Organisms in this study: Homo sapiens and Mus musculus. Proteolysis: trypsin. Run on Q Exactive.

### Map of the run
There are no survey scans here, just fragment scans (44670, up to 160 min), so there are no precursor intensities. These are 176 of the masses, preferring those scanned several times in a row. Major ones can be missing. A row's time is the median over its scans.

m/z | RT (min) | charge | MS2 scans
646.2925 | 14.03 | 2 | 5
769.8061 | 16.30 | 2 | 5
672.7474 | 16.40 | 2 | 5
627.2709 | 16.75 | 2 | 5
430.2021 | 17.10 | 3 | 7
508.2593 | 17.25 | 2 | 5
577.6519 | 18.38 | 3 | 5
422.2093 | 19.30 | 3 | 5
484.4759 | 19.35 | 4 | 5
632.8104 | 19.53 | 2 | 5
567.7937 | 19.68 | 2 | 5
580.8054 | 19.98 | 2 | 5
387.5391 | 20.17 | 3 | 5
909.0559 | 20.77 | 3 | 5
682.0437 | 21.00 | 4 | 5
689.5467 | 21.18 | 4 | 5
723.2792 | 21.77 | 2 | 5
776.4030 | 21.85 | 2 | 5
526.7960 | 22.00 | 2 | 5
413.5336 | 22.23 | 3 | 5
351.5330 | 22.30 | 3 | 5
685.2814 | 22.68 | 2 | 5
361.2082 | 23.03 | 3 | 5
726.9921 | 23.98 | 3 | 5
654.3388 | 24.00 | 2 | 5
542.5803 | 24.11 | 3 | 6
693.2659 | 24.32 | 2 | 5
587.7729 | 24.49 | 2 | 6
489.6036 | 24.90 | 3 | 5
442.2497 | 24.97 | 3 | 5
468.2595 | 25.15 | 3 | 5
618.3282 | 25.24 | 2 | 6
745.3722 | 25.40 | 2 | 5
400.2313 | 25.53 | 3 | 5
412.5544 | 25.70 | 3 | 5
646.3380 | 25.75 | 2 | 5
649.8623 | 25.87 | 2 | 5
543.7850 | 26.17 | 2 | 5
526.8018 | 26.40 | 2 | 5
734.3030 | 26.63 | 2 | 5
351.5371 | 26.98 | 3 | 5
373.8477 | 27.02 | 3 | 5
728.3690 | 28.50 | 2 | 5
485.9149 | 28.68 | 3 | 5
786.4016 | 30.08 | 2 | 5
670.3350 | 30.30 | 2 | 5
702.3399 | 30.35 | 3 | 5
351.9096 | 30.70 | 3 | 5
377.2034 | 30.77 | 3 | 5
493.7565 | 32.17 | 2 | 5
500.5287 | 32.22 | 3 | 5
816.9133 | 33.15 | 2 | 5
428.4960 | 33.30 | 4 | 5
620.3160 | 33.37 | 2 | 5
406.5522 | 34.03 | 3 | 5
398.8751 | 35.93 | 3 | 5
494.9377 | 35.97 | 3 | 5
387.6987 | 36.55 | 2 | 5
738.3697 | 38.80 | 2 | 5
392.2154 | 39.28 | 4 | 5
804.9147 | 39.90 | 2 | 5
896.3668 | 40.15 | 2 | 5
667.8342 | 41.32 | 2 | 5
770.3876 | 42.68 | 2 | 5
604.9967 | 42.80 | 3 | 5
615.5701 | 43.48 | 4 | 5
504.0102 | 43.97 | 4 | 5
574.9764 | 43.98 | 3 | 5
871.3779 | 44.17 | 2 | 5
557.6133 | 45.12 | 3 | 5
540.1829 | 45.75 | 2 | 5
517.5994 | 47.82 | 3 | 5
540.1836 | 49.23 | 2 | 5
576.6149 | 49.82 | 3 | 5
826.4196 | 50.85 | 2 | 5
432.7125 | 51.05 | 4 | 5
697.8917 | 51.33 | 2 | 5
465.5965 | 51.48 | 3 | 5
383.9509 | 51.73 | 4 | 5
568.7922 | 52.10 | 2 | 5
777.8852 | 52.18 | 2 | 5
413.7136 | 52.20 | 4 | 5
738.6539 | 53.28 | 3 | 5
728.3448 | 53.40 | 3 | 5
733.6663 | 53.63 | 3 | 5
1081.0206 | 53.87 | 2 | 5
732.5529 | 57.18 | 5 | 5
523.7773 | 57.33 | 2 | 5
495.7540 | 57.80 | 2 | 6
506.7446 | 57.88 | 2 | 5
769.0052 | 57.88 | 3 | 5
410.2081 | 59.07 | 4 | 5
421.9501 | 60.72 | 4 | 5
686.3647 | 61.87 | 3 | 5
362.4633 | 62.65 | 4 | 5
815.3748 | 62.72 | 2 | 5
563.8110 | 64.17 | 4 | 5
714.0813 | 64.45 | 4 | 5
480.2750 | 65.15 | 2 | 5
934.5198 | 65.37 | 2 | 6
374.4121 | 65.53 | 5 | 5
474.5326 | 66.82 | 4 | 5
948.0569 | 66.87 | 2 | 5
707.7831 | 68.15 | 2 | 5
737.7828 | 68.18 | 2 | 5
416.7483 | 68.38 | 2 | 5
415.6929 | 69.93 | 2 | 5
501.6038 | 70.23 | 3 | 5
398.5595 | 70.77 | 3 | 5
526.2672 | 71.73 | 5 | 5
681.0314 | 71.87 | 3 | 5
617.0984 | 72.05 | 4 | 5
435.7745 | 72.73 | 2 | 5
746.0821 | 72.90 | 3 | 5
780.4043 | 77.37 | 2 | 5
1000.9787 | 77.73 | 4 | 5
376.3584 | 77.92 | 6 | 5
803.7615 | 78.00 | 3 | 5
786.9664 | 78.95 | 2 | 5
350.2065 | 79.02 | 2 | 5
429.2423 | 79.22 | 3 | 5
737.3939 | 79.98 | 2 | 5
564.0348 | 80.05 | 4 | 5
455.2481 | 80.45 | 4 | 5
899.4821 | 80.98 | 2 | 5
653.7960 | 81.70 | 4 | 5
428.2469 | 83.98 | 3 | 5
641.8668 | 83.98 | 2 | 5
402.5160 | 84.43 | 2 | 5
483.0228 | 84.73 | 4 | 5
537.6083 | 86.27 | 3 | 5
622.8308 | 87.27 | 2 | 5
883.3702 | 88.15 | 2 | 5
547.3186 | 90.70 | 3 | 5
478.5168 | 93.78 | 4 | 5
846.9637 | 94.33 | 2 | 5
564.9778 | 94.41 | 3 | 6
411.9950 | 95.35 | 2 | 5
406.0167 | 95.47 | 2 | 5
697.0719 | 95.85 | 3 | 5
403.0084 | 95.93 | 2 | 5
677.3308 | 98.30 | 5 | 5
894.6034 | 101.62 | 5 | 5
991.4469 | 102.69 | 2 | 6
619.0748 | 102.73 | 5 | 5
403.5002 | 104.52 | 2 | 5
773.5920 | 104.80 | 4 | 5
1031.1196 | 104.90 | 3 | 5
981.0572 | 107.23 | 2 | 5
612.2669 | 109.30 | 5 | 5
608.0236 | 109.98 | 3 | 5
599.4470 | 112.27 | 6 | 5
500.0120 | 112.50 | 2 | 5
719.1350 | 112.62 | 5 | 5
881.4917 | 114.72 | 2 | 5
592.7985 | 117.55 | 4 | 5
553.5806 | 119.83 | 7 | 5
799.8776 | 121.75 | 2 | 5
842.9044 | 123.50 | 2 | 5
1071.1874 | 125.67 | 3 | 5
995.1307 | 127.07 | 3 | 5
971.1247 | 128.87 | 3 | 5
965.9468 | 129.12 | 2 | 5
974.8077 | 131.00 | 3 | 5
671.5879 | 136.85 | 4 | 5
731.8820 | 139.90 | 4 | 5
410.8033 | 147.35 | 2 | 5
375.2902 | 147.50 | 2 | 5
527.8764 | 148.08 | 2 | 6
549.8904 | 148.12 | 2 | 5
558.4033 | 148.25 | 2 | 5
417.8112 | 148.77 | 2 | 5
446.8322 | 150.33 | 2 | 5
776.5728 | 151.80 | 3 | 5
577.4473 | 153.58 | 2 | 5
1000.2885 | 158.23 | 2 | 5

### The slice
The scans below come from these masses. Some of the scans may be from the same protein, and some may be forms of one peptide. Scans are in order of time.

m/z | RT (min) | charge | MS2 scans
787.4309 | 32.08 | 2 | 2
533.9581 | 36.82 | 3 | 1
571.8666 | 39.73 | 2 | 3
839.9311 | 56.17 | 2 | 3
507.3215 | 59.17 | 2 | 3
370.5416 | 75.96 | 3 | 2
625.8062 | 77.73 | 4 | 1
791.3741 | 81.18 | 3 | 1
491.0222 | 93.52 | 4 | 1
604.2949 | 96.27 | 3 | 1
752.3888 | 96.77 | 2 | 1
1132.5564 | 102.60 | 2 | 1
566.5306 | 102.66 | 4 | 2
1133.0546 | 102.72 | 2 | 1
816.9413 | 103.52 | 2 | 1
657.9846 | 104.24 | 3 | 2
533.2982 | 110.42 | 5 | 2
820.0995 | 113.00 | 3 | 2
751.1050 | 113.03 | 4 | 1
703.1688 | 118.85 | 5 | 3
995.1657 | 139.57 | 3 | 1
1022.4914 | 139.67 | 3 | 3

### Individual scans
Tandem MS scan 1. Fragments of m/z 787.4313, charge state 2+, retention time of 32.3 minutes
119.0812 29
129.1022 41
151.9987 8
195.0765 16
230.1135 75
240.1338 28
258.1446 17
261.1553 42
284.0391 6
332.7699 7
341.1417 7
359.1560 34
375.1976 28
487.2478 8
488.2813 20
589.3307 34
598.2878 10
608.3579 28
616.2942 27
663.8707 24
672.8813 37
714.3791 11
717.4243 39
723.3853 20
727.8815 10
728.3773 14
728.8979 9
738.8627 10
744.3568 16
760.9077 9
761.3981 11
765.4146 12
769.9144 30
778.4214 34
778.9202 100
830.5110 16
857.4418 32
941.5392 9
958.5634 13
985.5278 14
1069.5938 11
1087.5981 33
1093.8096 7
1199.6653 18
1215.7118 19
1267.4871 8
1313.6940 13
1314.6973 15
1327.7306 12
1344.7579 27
Explained peaks: y_1-H2O at 129.1022; b_2 at 230.1135; int. EK-H2O at 240.1338; int. EK at 258.1446; y_2 at 261.1553; b_3-H2O at 341.1417; b_3 at 359.1560; y_3 at 375.1976; b_4 at 487.2478; y_4 at 488.2813; y_5 at 589.3307; b_5-H2O at 598.2878; y_10(2+) at 608.3579; b_5 at 616.2942; y_11-H2O(2+) at 663.8707; y_11(2+) at 672.8813; b_12(2+) at 714.3791; y_6 at 717.4243; b_6 at 744.3568; p-H2O(2+) at 778.4214; p-NH3(2+) at 778.9202; y_7 at 830.5110; b_7 at 857.4418; y_8-NH3 at 941.5392; y_8 at 958.5634; b_8 at 985.5278; y_9-H2O at 1069.5938; y_9 at 1087.5981; b_10 at 1199.6653; y_10 at 1215.7118; b_11 at 1313.6940; b_11 isotope at 1314.6973; y_11-NH3 at 1327.7306; y_11 at 1344.7579
Rank 1: TQEKEQIKTLNNK 0.99

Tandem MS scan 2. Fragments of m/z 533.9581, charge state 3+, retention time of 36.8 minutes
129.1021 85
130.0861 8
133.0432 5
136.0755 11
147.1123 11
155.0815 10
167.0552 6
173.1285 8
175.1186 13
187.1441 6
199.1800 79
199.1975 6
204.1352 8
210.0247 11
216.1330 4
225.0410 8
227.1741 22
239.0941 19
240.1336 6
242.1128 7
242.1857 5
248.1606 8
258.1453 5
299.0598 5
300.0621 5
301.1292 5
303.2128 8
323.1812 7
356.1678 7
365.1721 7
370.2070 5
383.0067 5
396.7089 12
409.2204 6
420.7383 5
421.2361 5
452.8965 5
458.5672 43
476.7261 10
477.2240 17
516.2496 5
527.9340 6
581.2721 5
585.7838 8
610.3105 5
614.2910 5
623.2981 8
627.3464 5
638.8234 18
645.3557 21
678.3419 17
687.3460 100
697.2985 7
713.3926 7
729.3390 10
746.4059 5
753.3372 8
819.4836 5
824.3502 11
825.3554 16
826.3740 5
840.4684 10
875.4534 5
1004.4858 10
Explained peaks: y_1-H2O at 129.1021; y_1-NH3 at 130.0861; y_1 at 147.1123; a_2 at 199.1800; y_2 at 204.1352; b_2 at 227.1741; int. PGS at 242.1128; y_6(2+) at 323.1812; int. PGSK at 370.2070; y_13(3+) at 458.5672; y_11(2+) at 610.3105; y_6-H2O at 627.3464; y_12(2+) at 638.8234; y_6 at 645.3557; y_13-H2O(2+) at 678.3419; y_13(2+) at 687.3460; y_7 at 746.4059; y_8 at 875.4534; y_9 at 1004.4858
Rank 1: IIPGSKEETPSKEGK 0.99

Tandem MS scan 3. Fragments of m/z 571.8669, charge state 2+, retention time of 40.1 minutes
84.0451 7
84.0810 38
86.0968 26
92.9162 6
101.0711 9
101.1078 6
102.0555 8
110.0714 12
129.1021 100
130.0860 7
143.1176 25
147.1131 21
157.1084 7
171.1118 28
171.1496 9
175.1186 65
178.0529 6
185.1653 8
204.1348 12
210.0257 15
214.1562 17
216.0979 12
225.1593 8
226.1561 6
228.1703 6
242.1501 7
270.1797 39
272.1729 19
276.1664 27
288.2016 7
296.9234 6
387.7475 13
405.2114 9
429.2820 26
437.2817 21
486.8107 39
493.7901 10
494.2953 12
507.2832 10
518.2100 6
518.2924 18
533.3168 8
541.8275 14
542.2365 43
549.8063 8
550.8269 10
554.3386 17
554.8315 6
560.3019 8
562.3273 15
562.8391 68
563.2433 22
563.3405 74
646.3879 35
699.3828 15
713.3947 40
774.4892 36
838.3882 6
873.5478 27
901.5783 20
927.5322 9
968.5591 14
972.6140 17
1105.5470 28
Explained peaks: Imm-E-H2O at 84.0451; Imm-K-NH3 at 84.0810; Imm-L/I at 86.0968; Imm-K at 101.1078; Imm-E at 102.0555; a_2 at 143.1176; y_1-H2O at 157.1084; b_2 at 171.1118; y_1 at 175.1186; b_3 at 270.1797; y_2 at 276.1664; y_6(2+) at 387.7475; y_3 at 405.2114; y_7(2+) at 437.2817; y_8(2+) at 486.8107; y_4 at 518.2924; y_5 at 646.3879; y_6 at 774.4892; y_7 at 873.5478; y_8 at 972.6140
Rank 1: AVVVKKIETR 0.99

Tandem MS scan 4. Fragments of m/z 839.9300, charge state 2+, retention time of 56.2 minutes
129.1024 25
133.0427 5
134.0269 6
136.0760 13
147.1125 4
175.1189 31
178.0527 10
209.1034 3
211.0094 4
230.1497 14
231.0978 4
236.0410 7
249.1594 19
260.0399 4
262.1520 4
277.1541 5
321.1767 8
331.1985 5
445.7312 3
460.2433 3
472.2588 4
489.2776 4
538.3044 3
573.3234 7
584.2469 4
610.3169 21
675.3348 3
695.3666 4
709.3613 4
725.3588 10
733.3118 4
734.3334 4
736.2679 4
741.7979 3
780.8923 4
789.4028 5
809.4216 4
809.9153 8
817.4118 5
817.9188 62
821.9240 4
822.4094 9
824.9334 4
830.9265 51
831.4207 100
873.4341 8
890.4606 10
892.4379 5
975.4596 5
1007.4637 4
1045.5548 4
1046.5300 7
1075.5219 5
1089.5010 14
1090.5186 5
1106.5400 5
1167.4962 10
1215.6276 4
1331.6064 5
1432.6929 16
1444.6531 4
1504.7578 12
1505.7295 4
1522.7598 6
Explained peaks: y_1 at 175.1189; b_2 at 230.1497; int. TE at 231.0978; y_2 at 262.1520; b_3 at 331.1985; y_7(2+) at 445.7312; b_4 at 460.2433; y_4-NH3 at 472.2588; y_4 at 489.2776; b_5 at 573.3234; y_10(2+) at 610.3169; b_12(2+) at 709.3613; y_12(2+) at 725.3588; y_13-NH3(2+) at 780.8923; b_7 at 789.4028; p-H2O(2+) at 830.9265; p-NH3(2+) at 831.4207; y_7-NH3 at 873.4341; y_7 at 890.4606; y_9-NH3 at 1089.5010; y_9 at 1106.5400; y_12-NH3 at 1432.6929; b_13 at 1504.7578
Rank 1: TKTEISEMNRNISR 0.99

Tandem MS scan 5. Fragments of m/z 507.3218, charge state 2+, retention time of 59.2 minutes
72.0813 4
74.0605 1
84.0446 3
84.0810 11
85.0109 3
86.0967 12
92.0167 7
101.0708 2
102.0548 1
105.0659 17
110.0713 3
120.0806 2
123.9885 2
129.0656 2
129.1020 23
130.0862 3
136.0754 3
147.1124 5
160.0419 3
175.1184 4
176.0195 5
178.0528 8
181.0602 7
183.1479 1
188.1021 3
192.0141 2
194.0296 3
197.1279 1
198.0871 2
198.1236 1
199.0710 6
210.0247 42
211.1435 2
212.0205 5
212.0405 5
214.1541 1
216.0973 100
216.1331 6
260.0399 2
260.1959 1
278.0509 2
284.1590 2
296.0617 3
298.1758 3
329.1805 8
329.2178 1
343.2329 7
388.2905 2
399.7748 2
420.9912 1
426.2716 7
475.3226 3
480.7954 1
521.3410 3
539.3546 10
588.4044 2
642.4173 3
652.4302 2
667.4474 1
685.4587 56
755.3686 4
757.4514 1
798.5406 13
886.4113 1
Explained peaks: Imm-Q-NH3 at 84.0446; Imm-K-NH3 at 84.0810; Imm-L/I at 86.0967; Imm-Q at 101.0708; y_1-H2O at 129.1020; y_1-NH3 at 130.0862; y_1 at 147.1124; int. IP-CO at 183.1479; a_2 at 188.1021; b_2-H2O at 198.0871; int. SK-H2O at 198.1236; b_2-NH3 at 199.0710; int. IP at 211.1435; b_2 at 216.0973; int. SK at 216.1331; y_2 at 260.1959; int. PLS at 298.1758; b_3 at 329.1805; int. LSK at 329.2178; y_6(2+) at 343.2329; y_3 at 388.2905; y_7(2+) at 399.7748; int. PLSK at 426.2716; y_4 at 475.3226; int. PLSKI at 539.3546; y_5 at 588.4044; y_6-H2O at 667.4474; y_6 at 685.4587; y_7 at 798.5406
Rank 1: SQIPLSKIK 0.99

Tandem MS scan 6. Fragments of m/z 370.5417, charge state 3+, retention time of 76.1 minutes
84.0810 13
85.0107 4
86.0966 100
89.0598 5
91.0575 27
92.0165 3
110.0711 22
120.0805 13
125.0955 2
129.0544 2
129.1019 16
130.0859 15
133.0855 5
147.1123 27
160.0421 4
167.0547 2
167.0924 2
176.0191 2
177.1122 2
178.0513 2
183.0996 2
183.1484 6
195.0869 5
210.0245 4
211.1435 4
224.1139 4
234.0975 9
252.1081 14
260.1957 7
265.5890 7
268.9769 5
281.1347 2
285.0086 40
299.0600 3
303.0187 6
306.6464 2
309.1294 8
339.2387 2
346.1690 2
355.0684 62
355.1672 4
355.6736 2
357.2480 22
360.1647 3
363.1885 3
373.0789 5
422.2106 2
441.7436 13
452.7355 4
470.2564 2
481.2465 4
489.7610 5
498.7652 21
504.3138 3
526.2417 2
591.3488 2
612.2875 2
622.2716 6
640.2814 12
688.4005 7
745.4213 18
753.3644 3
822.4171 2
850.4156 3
Explained peaks: Imm-K-NH3 at 84.0810; Imm-L/I at 86.0966; Imm-H at 110.0711; Imm-F at 120.0805; y_1-H2O at 129.1019; y_1-NH3 at 130.0859; y_1 at 147.1123; int. GH-CO at 167.0924; b_4(2+) at 183.0996; int. PL-CO at 183.1484; int. GH at 195.0869; int. PL at 211.1435; int. GGH at 252.1081; y_2 at 260.1957; int. GGHG at 309.1294; y_3-H2O at 339.2387; y_3 at 357.2480; b_5 at 422.2106; y_8(2+) at 441.7436; y_9(2+) at 470.2564; y_10-H2O(2+) at 489.7610; y_10(2+) at 498.7652; y_4 at 504.3138; y_5 at 591.3488; y_6 at 688.4005; y_7 at 745.4213; b_8 at 753.3644; a_9 at 822.4171; b_9 at 850.4156
Rank 1: LGGHGPSFPLK 0.99

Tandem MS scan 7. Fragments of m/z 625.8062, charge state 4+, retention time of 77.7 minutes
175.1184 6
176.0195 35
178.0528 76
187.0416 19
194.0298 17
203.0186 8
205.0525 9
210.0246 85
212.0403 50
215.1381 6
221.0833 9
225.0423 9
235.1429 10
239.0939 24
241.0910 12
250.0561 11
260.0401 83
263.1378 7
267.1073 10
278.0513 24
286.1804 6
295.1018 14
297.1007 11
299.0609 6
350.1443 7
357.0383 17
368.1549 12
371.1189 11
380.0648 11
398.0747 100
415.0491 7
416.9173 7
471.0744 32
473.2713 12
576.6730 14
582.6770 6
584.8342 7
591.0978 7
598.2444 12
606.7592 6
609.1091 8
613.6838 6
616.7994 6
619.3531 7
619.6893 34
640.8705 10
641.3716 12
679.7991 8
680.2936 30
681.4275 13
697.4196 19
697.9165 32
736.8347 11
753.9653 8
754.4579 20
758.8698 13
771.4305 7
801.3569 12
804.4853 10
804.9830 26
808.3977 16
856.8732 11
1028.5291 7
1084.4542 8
Explained peaks: y_5 at 473.2713; y_11-NH3(2+) at 598.2444; y_11(2+) at 606.7592; y_12(2+) at 680.2936; y_13(2+) at 736.8347; b_7 at 771.4305; y_14(2+) at 801.3569; y_15-NH3(2+) at 856.8732; b_9 at 1028.5291; y_10 at 1084.4542
Rank 1: KKDQVTAQEIFQDN[+0.9840]HEDGPTAK 0.80

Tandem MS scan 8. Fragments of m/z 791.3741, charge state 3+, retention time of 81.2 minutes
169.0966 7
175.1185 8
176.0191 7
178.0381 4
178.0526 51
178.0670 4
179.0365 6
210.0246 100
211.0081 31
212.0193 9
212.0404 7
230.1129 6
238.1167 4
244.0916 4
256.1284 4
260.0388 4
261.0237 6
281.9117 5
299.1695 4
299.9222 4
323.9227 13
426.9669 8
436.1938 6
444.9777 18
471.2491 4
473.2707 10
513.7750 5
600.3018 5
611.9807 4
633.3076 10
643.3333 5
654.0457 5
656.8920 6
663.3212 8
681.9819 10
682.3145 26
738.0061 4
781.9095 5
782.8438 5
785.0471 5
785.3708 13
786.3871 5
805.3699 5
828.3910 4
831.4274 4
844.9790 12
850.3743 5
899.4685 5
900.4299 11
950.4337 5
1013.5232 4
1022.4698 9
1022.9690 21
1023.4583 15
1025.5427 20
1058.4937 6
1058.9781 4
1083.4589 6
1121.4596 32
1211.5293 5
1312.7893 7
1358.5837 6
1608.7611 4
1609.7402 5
Explained peaks: b_4 at 471.2491; y_5 at 473.2707; b_6 at 643.3333; p-H2O(3+) at 785.0471; p-NH3(3+) at 785.3708; b_8 at 900.4299; y_9-H2O at 950.4337; b_9 at 1013.5232; y_10 at 1083.4589; y_11 at 1211.5293; y_12 at 1358.5837
Rank 1: KDQVTAQEIFQDNHEDGPTAK as its M+1 isotope 0.55

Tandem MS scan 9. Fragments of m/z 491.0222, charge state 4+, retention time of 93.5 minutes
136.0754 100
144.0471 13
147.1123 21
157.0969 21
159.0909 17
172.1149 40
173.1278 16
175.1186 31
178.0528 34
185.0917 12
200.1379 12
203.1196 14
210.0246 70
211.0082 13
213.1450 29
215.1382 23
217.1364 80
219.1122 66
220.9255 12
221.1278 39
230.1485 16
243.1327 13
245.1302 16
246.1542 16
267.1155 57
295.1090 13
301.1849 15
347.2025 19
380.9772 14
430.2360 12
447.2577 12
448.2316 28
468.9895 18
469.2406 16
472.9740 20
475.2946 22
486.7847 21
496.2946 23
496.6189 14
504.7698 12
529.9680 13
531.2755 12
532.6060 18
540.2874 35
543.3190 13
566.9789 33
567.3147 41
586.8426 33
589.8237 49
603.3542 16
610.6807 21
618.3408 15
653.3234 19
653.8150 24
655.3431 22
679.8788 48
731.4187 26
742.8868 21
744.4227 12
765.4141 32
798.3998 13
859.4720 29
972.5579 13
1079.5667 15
Explained peaks: Imm-W at 159.0909; y_1 at 175.1186; a_2 at 217.1364; b_2 at 245.1302; y_2 at 246.1542; int. KTA at 301.1849; y_3 at 347.2025; y_7(2+) at 430.2360; y_4 at 475.2946; y_8(2+) at 486.7847; y_12(3+) at 496.2946; y_13(3+) at 529.9680; y_9(2+) at 543.3190; y_10(2+) at 586.8426; y_5 at 603.3542; y_15(3+) at 610.6807; y_11(2+) at 679.8788; y_6 at 731.4187; y_7 at 859.4720; y_8 at 972.5579
Rank 1: MLETKWSLLQQQKTAR 0.99

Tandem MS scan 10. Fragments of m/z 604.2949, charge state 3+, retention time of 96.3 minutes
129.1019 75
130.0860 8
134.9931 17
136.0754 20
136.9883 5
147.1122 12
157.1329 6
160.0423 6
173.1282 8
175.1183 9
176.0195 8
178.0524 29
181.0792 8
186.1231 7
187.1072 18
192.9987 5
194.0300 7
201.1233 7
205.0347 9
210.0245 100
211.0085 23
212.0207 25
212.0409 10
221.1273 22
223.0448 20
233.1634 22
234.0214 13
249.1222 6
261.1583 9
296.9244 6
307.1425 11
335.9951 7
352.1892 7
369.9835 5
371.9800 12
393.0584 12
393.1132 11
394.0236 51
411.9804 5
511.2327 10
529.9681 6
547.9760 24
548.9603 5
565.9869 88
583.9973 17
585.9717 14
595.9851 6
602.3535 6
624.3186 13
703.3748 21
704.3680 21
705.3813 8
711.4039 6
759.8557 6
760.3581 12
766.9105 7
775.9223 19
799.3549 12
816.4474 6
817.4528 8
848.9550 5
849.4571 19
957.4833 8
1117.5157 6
Explained peaks: y_1-H2O at 129.1019; y_1-NH3 at 130.0860; Imm-Y at 136.0754; y_1 at 147.1122; y_2 at 307.1425; y_4 at 511.2327; y_5 at 624.3186; y_13(2+) at 759.8557; y_13(2+) isotope at 760.3581; y_8 at 957.4833; y_9 at 1117.5157
Rank 1: YKSEGKC[+57.0215]FSVLGFC[+57.0215]K as its M+1 isotope 0.90

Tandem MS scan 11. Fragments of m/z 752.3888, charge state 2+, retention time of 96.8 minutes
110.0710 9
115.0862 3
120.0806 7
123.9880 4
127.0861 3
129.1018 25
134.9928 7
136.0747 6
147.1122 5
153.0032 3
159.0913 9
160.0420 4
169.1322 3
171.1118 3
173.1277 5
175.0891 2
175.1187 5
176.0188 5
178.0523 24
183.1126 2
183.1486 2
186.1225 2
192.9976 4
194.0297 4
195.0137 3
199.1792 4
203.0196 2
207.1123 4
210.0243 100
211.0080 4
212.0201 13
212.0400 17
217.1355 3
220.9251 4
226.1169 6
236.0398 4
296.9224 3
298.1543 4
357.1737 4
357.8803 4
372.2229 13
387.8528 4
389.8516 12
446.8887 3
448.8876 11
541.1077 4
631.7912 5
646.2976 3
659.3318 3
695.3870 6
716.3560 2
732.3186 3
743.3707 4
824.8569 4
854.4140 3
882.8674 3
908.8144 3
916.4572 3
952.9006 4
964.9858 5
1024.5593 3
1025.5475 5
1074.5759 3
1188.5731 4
Explained peaks: no ion series assigned
Rank 1: not identified

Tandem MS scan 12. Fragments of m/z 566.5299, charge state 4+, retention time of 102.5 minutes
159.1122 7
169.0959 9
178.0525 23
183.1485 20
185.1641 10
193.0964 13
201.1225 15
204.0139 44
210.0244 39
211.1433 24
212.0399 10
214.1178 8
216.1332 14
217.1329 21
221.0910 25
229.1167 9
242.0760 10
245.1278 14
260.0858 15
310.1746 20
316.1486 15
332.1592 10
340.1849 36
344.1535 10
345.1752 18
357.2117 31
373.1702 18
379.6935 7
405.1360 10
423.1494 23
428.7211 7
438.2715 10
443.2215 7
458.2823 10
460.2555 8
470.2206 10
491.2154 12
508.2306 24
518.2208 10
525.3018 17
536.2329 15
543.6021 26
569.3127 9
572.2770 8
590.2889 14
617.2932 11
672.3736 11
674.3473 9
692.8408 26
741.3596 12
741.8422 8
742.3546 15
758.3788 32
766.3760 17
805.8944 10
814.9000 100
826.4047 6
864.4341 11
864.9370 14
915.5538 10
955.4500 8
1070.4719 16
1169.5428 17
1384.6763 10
Explained peaks: a_2 at 193.0964; b_2 at 221.0910; int. GSD-H2O at 242.0760; int. GSD at 260.0858; y_2 at 310.1746; int. SDI at 316.1486; int. PFS at 332.1592; int. GSDI at 373.1702; b_4-H2O at 405.1360; b_4 at 423.1494; y_3 at 438.2715; int. PFSK at 460.2555; b_5-H2O at 518.2208; b_5 at 536.2329; y_13(3+) at 543.6021; y_4 at 569.3127; b_6-H2O at 617.2932; int. PFSKVD at 674.3473; y_11(2+) at 692.8408; y_12(2+) at 766.3760; y_13-H2O(2+) at 805.8944; y_13(2+) at 814.9000; y_6 at 826.4047; y_14(2+) at 864.4341; y_14(2+) isotope at 864.9370; y_7 at 955.4500; y_8 at 1070.4719; y_9 at 1169.5428; y_11 at 1384.6763
Rank 1: YGSDIVPFSKVDEEQMKYK 0.99

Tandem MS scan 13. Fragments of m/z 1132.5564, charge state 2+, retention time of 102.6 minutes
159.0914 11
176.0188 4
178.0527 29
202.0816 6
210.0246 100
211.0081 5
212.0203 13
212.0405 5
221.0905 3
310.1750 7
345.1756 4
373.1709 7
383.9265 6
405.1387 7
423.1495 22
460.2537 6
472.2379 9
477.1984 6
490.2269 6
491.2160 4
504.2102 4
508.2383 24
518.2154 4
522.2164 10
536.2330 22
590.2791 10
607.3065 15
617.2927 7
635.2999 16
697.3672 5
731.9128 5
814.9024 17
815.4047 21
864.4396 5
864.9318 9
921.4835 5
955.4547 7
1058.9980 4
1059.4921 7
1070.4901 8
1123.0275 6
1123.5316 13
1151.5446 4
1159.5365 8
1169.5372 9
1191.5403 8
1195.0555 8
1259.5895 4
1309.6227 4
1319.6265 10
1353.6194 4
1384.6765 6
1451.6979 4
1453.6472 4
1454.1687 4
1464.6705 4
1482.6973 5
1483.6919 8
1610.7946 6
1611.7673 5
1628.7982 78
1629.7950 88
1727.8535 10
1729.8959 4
Explained peaks: b_2 at 221.0905; y_2 at 310.1750; int. GSDI at 373.1709; b_4-H2O at 405.1387; b_4 at 423.1495; int. PFSK at 460.2537; int. KVDE at 472.2379; a_5 at 508.2383; b_5-H2O at 518.2154; b_5 at 536.2330; a_6 at 607.3065; b_6-H2O at 617.2927; b_6 at 635.2999; y_5 at 697.3672; y_13(2+) at 814.9024; y_13(2+) isotope at 815.4047; y_14(2+) at 864.4396; y_7 at 955.4547; b_18(2+) at 1058.9980; b_18(2+) isotope at 1059.4921; y_8 at 1070.4901; p-H2O(2+) at 1123.0275; p-NH3(2+) at 1123.5316; y_9-H2O at 1151.5446; y_9 at 1169.5372; y_11 at 1384.6765; y_13-H2O at 1610.7946; y_13-NH3 at 1611.7673; y_13 at 1628.7982; y_13 isotope at 1629.7950; y_14 at 1727.8535
Rank 1: YGSDIVPFSKVDEEQMKYK as its M+1 isotope 0.99

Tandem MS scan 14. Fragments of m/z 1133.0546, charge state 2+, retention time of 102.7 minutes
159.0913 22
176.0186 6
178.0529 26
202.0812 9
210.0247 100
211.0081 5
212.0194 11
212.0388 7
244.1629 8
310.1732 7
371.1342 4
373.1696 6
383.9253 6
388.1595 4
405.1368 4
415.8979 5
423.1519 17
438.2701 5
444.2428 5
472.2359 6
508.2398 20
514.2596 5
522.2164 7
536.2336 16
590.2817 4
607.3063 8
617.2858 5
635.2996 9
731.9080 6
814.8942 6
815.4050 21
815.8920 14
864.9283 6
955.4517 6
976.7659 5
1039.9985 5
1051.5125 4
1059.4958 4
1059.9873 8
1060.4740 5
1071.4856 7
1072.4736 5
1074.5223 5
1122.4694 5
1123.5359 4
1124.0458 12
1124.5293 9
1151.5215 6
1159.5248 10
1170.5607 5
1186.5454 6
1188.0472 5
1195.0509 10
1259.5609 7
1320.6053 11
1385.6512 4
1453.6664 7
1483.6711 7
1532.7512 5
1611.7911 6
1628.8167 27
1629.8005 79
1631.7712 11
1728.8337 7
Explained peaks: y_2 at 310.1732; b_4-H2O at 405.1368; b_4 at 423.1519; y_3 at 438.2701; a_5 at 508.2398; b_5 at 536.2336; a_6 at 607.3063; b_6-H2O at 617.2858; b_6 at 635.2996; y_13(2+) at 814.8942; y_7 at 955.4517; p-NH3(2+) at 1123.5359; p-NH3(2+) isotope at 1124.0458; y_9-H2O at 1151.5215; y_13-NH3 at 1611.7911; y_13 at 1628.8167
Rank 1: YGSDIVPFSKVDEEQMKYK as its M+2 isotope 0.55; YGSDIVPFSKVDEEQ[+0.9840]MKYK as its M+1 isotope 0.30

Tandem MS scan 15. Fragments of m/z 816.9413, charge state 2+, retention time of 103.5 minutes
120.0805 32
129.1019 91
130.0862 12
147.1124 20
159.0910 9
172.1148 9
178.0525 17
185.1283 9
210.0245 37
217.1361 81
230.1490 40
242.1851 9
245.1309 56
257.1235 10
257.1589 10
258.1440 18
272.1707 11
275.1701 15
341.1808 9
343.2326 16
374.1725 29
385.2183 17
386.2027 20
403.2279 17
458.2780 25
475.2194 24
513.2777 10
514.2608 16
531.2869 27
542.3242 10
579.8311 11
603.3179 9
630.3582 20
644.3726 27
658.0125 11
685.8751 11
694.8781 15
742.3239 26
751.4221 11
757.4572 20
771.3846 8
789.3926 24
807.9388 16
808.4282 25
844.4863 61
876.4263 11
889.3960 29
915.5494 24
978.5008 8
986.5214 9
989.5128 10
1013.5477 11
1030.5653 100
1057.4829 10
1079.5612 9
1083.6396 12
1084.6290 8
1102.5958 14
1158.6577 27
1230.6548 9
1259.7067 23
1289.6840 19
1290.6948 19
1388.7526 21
Against scan 9, the neutral mass is about 328.19 Da lighter. Shared peaks include that scan's b_2. Moved by the same mass: that scan's y_5 to 275.1701 (y_2 here), y_6 to 403.2279 (y_3 here), y_7 to 531.2869 (y_4 here), y_8 to 644.3726 (y_5 here).
Explained peaks: y_1-H2O at 129.1019; y_1-NH3 at 130.0862; y_1 at 147.1124; Imm-W at 159.0910; a_2 at 217.1361; int. TK at 230.1490; b_2 at 245.1309; int. QQ at 257.1235; y_2-H2O at 257.1589; y_2-NH3 at 258.1440; y_2 at 275.1701; b_3 at 374.1725; y_3-H2O at 385.2183; y_3-NH3 at 386.2027; y_3 at 403.2279; b_4 at 475.2194; y_4-H2O at 513.2777; y_4-NH3 at 514.2608; y_4 at 531.2869; y_9(2+) at 579.8311; b_5 at 603.3179; y_10(2+) at 630.3582; y_5 at 644.3726; y_11-H2O(2+) at 685.8751; y_11(2+) at 694.8781; y_12(2+) at 751.4221; y_6 at 757.4572; b_6-H2O at 771.3846; b_6 at 789.3926; p-H2O(2+) at 807.9388; p-NH3(2+) at 808.4282; y_7 at 844.4863; b_7 at 876.4263; b_8 at 989.5128; y_8-NH3 at 1013.5477; y_8 at 1030.5653; b_9 at 1102.5958; y_9 at 1158.6577; b_10 at 1230.6548; y_10 at 1259.7067; y_11 at 1388.7526
Rank 1: MLETKWSLLQQQK 0.99

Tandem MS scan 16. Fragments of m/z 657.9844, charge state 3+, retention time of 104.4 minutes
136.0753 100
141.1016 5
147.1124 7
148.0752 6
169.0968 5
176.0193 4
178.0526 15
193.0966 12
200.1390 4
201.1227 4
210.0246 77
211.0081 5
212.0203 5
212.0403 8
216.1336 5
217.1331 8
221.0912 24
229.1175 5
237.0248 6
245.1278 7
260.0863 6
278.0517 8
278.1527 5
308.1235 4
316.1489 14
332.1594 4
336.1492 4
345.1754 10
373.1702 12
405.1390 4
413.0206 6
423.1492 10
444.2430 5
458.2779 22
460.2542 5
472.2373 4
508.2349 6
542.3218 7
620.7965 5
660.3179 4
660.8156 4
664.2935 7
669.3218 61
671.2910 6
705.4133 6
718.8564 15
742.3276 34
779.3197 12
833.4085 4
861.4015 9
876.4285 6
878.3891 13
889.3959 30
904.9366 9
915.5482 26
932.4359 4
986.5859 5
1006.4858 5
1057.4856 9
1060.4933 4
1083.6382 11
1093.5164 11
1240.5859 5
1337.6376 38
Against scan 12, the neutral mass is about 291.16 Da lighter. Shared peaks include that scan's b_2 and b_4. Shifted by that mass: scan 12's y_3 to 147.1124 (y_1 here), y_4 to 278.1527 (y_2 here), y_7 to 664.2935 (y_5 here), y_8 to 779.3197 (y_6 here), y_9 to 878.3891 (y_7 here).
Explained peaks: Imm-Y at 136.0753; y_1 at 147.1124; a_2 at 193.0966; int. DI-CO at 201.1227; int. SK at 216.1336; int. PF-CO at 217.1331; b_2 at 221.0912; int. DI at 229.1175; int. PF at 245.1278; int. GSD at 260.0863; y_2 at 278.1527; b_3 at 308.1235; int. SDI at 316.1489; int. PFS at 332.1594; int. GSDI at 373.1702; b_4-H2O at 405.1390; b_4 at 423.1492; int. PFSK at 460.2542; int. KVDE at 472.2373; y_10(2+) at 620.7965; y_11-H2O(2+) at 660.3179; y_11-NH3(2+) at 660.8156; y_5 at 664.2935; y_11(2+) at 669.3218; y_12(2+) at 718.8564; y_6 at 779.3197; y_15(2+) at 876.4285; y_7 at 878.3891; y_16(2+) at 904.9366; y_8 at 1006.4858; y_9 at 1093.5164; y_10 at 1240.5859; y_11 at 1337.6376
Rank 1: YGSDIVPFSKVDEEQMK 0.99

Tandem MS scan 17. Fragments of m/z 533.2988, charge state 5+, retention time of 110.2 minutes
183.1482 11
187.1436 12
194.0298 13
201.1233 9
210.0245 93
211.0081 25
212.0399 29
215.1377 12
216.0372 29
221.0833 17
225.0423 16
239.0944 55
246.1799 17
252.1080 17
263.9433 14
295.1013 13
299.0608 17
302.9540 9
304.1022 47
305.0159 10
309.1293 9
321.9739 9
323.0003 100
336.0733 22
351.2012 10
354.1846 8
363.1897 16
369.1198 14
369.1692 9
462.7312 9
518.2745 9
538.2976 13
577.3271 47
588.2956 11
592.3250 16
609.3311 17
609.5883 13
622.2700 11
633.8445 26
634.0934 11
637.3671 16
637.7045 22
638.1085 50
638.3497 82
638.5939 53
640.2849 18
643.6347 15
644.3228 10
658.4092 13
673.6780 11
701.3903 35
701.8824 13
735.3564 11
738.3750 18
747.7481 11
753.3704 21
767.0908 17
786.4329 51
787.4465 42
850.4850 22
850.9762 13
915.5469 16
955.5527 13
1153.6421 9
Explained peaks: y_2 at 246.1799; int. GGH at 252.1080; int. GGHG at 309.1293; y_10-H2O(2+) at 577.3271; b_7-H2O at 588.2956; y_17(3+) at 637.3671; y_17(3+) isotope at 637.7045; y_6 at 658.4092; y_12(2+) at 701.3903; b_8-H2O at 735.3564; y_20(3+) at 747.7481; b_8 at 753.3704; y_14(2+) at 786.4329; y_7 at 787.4465; y_15(2+) at 850.4850; y_8 at 915.5469; y_17(2+) at 955.5527; y_10-H2O at 1153.6421
Rank 1: LGGHGPSFPLKGITEQQKEGLEIVK 0.90

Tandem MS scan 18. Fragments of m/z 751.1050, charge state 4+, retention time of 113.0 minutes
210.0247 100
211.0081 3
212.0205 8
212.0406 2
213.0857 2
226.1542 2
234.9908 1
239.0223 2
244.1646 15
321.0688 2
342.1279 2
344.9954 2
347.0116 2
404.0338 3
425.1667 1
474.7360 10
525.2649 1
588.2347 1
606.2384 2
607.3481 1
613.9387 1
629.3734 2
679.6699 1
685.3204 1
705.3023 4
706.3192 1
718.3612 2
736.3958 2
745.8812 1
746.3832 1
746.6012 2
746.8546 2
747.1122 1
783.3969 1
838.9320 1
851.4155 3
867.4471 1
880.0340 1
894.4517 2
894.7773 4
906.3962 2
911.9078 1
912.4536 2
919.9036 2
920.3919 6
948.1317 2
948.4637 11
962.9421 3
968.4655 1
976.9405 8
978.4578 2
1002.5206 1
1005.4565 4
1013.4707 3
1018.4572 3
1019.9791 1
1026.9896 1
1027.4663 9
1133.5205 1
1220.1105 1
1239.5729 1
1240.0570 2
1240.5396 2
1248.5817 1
Explained peaks: no ion series assigned
Rank 1: unknown

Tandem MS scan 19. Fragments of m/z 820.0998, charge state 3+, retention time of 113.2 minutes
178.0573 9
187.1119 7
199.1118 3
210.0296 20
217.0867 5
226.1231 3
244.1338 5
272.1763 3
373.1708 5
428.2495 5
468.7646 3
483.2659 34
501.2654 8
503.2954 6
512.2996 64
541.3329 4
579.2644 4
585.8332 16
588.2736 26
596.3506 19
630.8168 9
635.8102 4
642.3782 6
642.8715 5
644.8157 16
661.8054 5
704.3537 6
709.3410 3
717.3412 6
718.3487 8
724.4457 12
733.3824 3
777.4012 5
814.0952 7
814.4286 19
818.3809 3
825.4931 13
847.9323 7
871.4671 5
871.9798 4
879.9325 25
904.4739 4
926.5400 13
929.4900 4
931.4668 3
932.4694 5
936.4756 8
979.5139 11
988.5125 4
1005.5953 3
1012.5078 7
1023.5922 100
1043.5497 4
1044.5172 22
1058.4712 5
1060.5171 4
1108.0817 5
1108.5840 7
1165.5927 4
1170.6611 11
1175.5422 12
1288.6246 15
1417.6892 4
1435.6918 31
Explained peaks: b_3 at 373.1708; int. PTTK at 428.2495; y_4 at 483.2659; b_4 at 501.2654; y_9-H2O(2+) at 503.2954; y_9(2+) at 512.2996; int. PTTKI at 541.3329; b_10-H2O(2+) at 579.2644; y_10(2+) at 585.8332; b_10(2+) at 588.2736; y_5 at 596.3506; b_11-H2O(2+) at 635.8102; y_11(2+) at 642.3782; b_11(2+) at 644.8157; b_12-H2O(2+) at 709.3410; b_6 at 717.3412; b_12(2+) at 718.3487; y_6 at 724.4457; y_20(3+) at 777.4012; p-H2O(3+) at 814.0952; p-NH3(3+) at 814.4286; b_7 at 818.3809; y_7 at 825.4931; y_8 at 926.5400; b_8 at 931.4668; y_17(2+) at 979.5139; b_17(2+) at 988.5125; y_9 at 1023.5922; b_9 at 1060.5171; y_19(2+) at 1108.0817; y_19(2+) isotope at 1108.5840; y_20(2+) at 1165.5927; y_10 at 1170.6611; b_10 at 1175.5422; b_11 at 1288.6246; b_12-H2O at 1417.6892; b_12 at 1435.6918
Rank 1: KDEKTDTLEDLFPTTKIPNPR 0.99

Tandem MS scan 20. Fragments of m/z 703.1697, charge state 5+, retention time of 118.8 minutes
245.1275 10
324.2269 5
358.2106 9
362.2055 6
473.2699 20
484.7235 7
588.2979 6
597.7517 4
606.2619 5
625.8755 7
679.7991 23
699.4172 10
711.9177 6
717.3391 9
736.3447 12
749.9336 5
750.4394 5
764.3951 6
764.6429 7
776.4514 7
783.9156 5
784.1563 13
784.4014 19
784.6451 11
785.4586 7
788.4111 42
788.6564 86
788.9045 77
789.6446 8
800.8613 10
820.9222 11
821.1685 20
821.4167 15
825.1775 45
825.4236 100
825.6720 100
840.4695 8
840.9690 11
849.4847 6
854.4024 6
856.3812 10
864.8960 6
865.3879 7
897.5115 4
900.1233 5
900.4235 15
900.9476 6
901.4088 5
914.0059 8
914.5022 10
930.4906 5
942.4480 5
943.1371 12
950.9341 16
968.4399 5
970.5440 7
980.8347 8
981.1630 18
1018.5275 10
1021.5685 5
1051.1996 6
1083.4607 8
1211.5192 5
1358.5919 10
Explained peaks: int. PLI at 324.2269; int. LFP at 358.2106; b_3 at 362.2055; y_5 at 473.2699; y_9(2+) at 484.7235; y_6 at 588.2979; y_11-NH3(2+) at 597.7517; y_11(2+) at 606.2619; y_12(2+) at 679.7991; y_7 at 717.3391; y_13(2+) at 736.3447; y_14(2+) at 800.8613; y_8 at 854.4024; y_15-NH3(2+) at 856.3812; y_15(2+) at 864.8960; y_24(3+) at 900.1233; y_16(2+) at 900.4235; y_25(3+) at 943.1371; y_17(2+) at 950.9341; y_9 at 968.4399; y_26(3+) at 980.8347; y_26(3+) isotope at 981.1630; y_27(3+) at 1018.5275; y_10 at 1083.4607; y_11 at 1211.5192; y_12 at 1358.5919
Rank 1: TLFPLIEAKKKDQVTAQEIFQDNHEDGPTAK 0.99

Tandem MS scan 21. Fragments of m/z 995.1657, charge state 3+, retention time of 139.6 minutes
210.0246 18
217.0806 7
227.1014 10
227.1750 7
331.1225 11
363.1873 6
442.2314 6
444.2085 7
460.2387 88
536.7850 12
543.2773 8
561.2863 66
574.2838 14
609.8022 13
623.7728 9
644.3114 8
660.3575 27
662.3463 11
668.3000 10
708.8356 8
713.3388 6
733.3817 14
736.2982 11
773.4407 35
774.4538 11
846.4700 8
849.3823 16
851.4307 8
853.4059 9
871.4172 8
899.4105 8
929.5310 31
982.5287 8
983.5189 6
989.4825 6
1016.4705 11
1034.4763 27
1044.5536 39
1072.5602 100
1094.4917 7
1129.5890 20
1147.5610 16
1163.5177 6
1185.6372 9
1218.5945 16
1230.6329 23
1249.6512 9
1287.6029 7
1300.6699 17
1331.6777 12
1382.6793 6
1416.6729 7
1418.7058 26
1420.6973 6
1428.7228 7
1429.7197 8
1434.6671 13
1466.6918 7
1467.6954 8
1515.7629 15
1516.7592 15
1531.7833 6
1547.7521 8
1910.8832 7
Explained peaks: y_11(2+) at 668.3000; b_7 at 733.3817; b_18(2+) at 989.4825; b_11-NH3 at 1129.5890; y_24-H2O(2+) at 1382.6793; b_25(2+) at 1418.7058
Rank 1: EAGLSFKKGDILQIM[+15.9949]SQDDATWWQAK as its M+1 isotope 0.20; QKEGYGNVTLFEDIGAEQLLSNGRESK as its M+1 isotope 0.05

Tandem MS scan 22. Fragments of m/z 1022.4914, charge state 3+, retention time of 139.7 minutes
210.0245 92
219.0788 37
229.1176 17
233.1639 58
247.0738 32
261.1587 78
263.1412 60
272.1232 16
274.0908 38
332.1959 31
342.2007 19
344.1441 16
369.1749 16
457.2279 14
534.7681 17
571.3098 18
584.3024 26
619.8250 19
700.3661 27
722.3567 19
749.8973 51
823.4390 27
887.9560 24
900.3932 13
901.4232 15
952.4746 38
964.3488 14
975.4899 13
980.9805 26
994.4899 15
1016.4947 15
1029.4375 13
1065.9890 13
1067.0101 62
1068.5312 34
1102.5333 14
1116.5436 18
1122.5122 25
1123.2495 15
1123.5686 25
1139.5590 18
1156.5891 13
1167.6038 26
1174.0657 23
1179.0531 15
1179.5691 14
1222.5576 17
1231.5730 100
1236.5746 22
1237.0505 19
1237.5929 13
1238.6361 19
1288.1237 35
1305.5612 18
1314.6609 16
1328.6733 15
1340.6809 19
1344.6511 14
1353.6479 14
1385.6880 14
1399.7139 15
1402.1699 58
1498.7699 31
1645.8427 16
Explained peaks: int. DM-CO at 219.0788; int. DL at 229.1176; a_2 at 233.1639; int. DM at 247.0738; b_2 at 261.1587; y_2 at 263.1412; int. GDV at 272.1232; b_3 at 332.1959; int. DLL at 342.2007; int. DDL at 344.1441; int. DDLL at 457.2279; b_14(2+) at 700.3661; b_15(2+) at 749.8973; b_16(2+) at 823.4390; b_17(2+) at 887.9560; b_18(2+) at 952.4746; b_19(2+) at 980.9805; p-H2O(3+) at 1016.4947; b_21(2+) at 1067.0101; b_22(2+) at 1116.5436; b_11-NH3 at 1139.5590; b_11 at 1156.5891; b_23(2+) at 1174.0657; b_24-H2O(2+) at 1222.5576; b_24(2+) at 1231.5730; b_25(2+) at 1288.1237; b_13 at 1328.6733; b_26(2+) at 1344.6511; b_14 at 1399.7139; b_27(2+) at 1402.1699; b_15 at 1498.7699; b_16 at 1645.8427
Rank 1: FLAPKDKPSGDTAAVFEEGGDVDDLLDMI 0.99

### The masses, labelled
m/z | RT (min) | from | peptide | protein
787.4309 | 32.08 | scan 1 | TQEKEQIKTLNNK | KRT8 (or a close relative)
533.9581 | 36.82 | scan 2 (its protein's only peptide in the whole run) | IIPGSKEETPSKEGK | MPP7 (rests on one peptide)
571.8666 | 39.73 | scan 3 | AVVVKKIETR | KRT8 (or a close relative)
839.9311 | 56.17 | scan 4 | TKTEISEMNRNISR | KRT8 (or a close relative)
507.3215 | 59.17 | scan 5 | SQIPLSKIK | XRCC5
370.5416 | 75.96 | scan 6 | LGGHGPSFPLK | XRCC5
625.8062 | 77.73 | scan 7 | KKDQVTAQEIFQDN[+0.9840]HEDGPTAK (uncertain) | XRCC5, if the peptide is right
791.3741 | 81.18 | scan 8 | KDQVTAQEIFQDNHEDGPTAK as its M+1 isotope (uncertain) | XRCC5, if the peptide is right
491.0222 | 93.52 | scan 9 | MLETKWSLLQQQKTAR | KRT8 (or a close relative)
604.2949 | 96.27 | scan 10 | YKSEGKC[+57.0215]FSVLGFC[+57.0215]K as its M+1 isotope | XRCC5
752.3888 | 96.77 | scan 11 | unknown | -
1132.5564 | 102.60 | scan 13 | YGSDIVPFSKVDEEQMKYK as its M+1 isotope | XRCC5
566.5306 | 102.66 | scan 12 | YGSDIVPFSKVDEEQMKYK | XRCC5
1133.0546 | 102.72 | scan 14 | YGSDIVPFSKVDEEQMKYK as its M+2 isotope (uncertain) | XRCC5
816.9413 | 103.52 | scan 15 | MLETKWSLLQQQK | KRT8 (or a close relative)
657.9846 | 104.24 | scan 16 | YGSDIVPFSKVDEEQMK | XRCC5
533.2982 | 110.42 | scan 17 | LGGHGPSFPLKGITEQQKEGLEIVK | XRCC5
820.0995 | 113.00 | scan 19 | KDEKTDTLEDLFPTTKIPNPR | XRCC5
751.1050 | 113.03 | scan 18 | unknown | -
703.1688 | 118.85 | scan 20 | TLFPLIEAKKKDQVTAQEIFQDNHEDGPTAK | XRCC5
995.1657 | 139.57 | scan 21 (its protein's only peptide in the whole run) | EAGLSFKKGDILQIM[+15.9949]SQDDATWWQAK as its M+1 isotope (only a guess) | MPP7, if the peptide is right (rests on one peptide)
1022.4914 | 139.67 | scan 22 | FLAPKDKPSGDTAAVFEEGGDVDDLLDMI | XRCC5

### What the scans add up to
- Scans 1, 3, 4, 9 and 15: 5 peptides of Keratin, type II cytoskeletal 8 (KRT8, P05787). These scans cover residues 89-101, 118-133, 303-316 and 460-469 of its 483 residues.
- Scans 5, 6, 10, 12, 13, 14, 16, 17, 19, 20 and 22: 9 peptides of X-ray repair cross-complementing protein 5 (XRCC5, P13010). These scans cover residues 185-209, 316-347, 466-486, 526-565 and 704-732 of its 732 residues. Scans 7 and 8 may belong here too.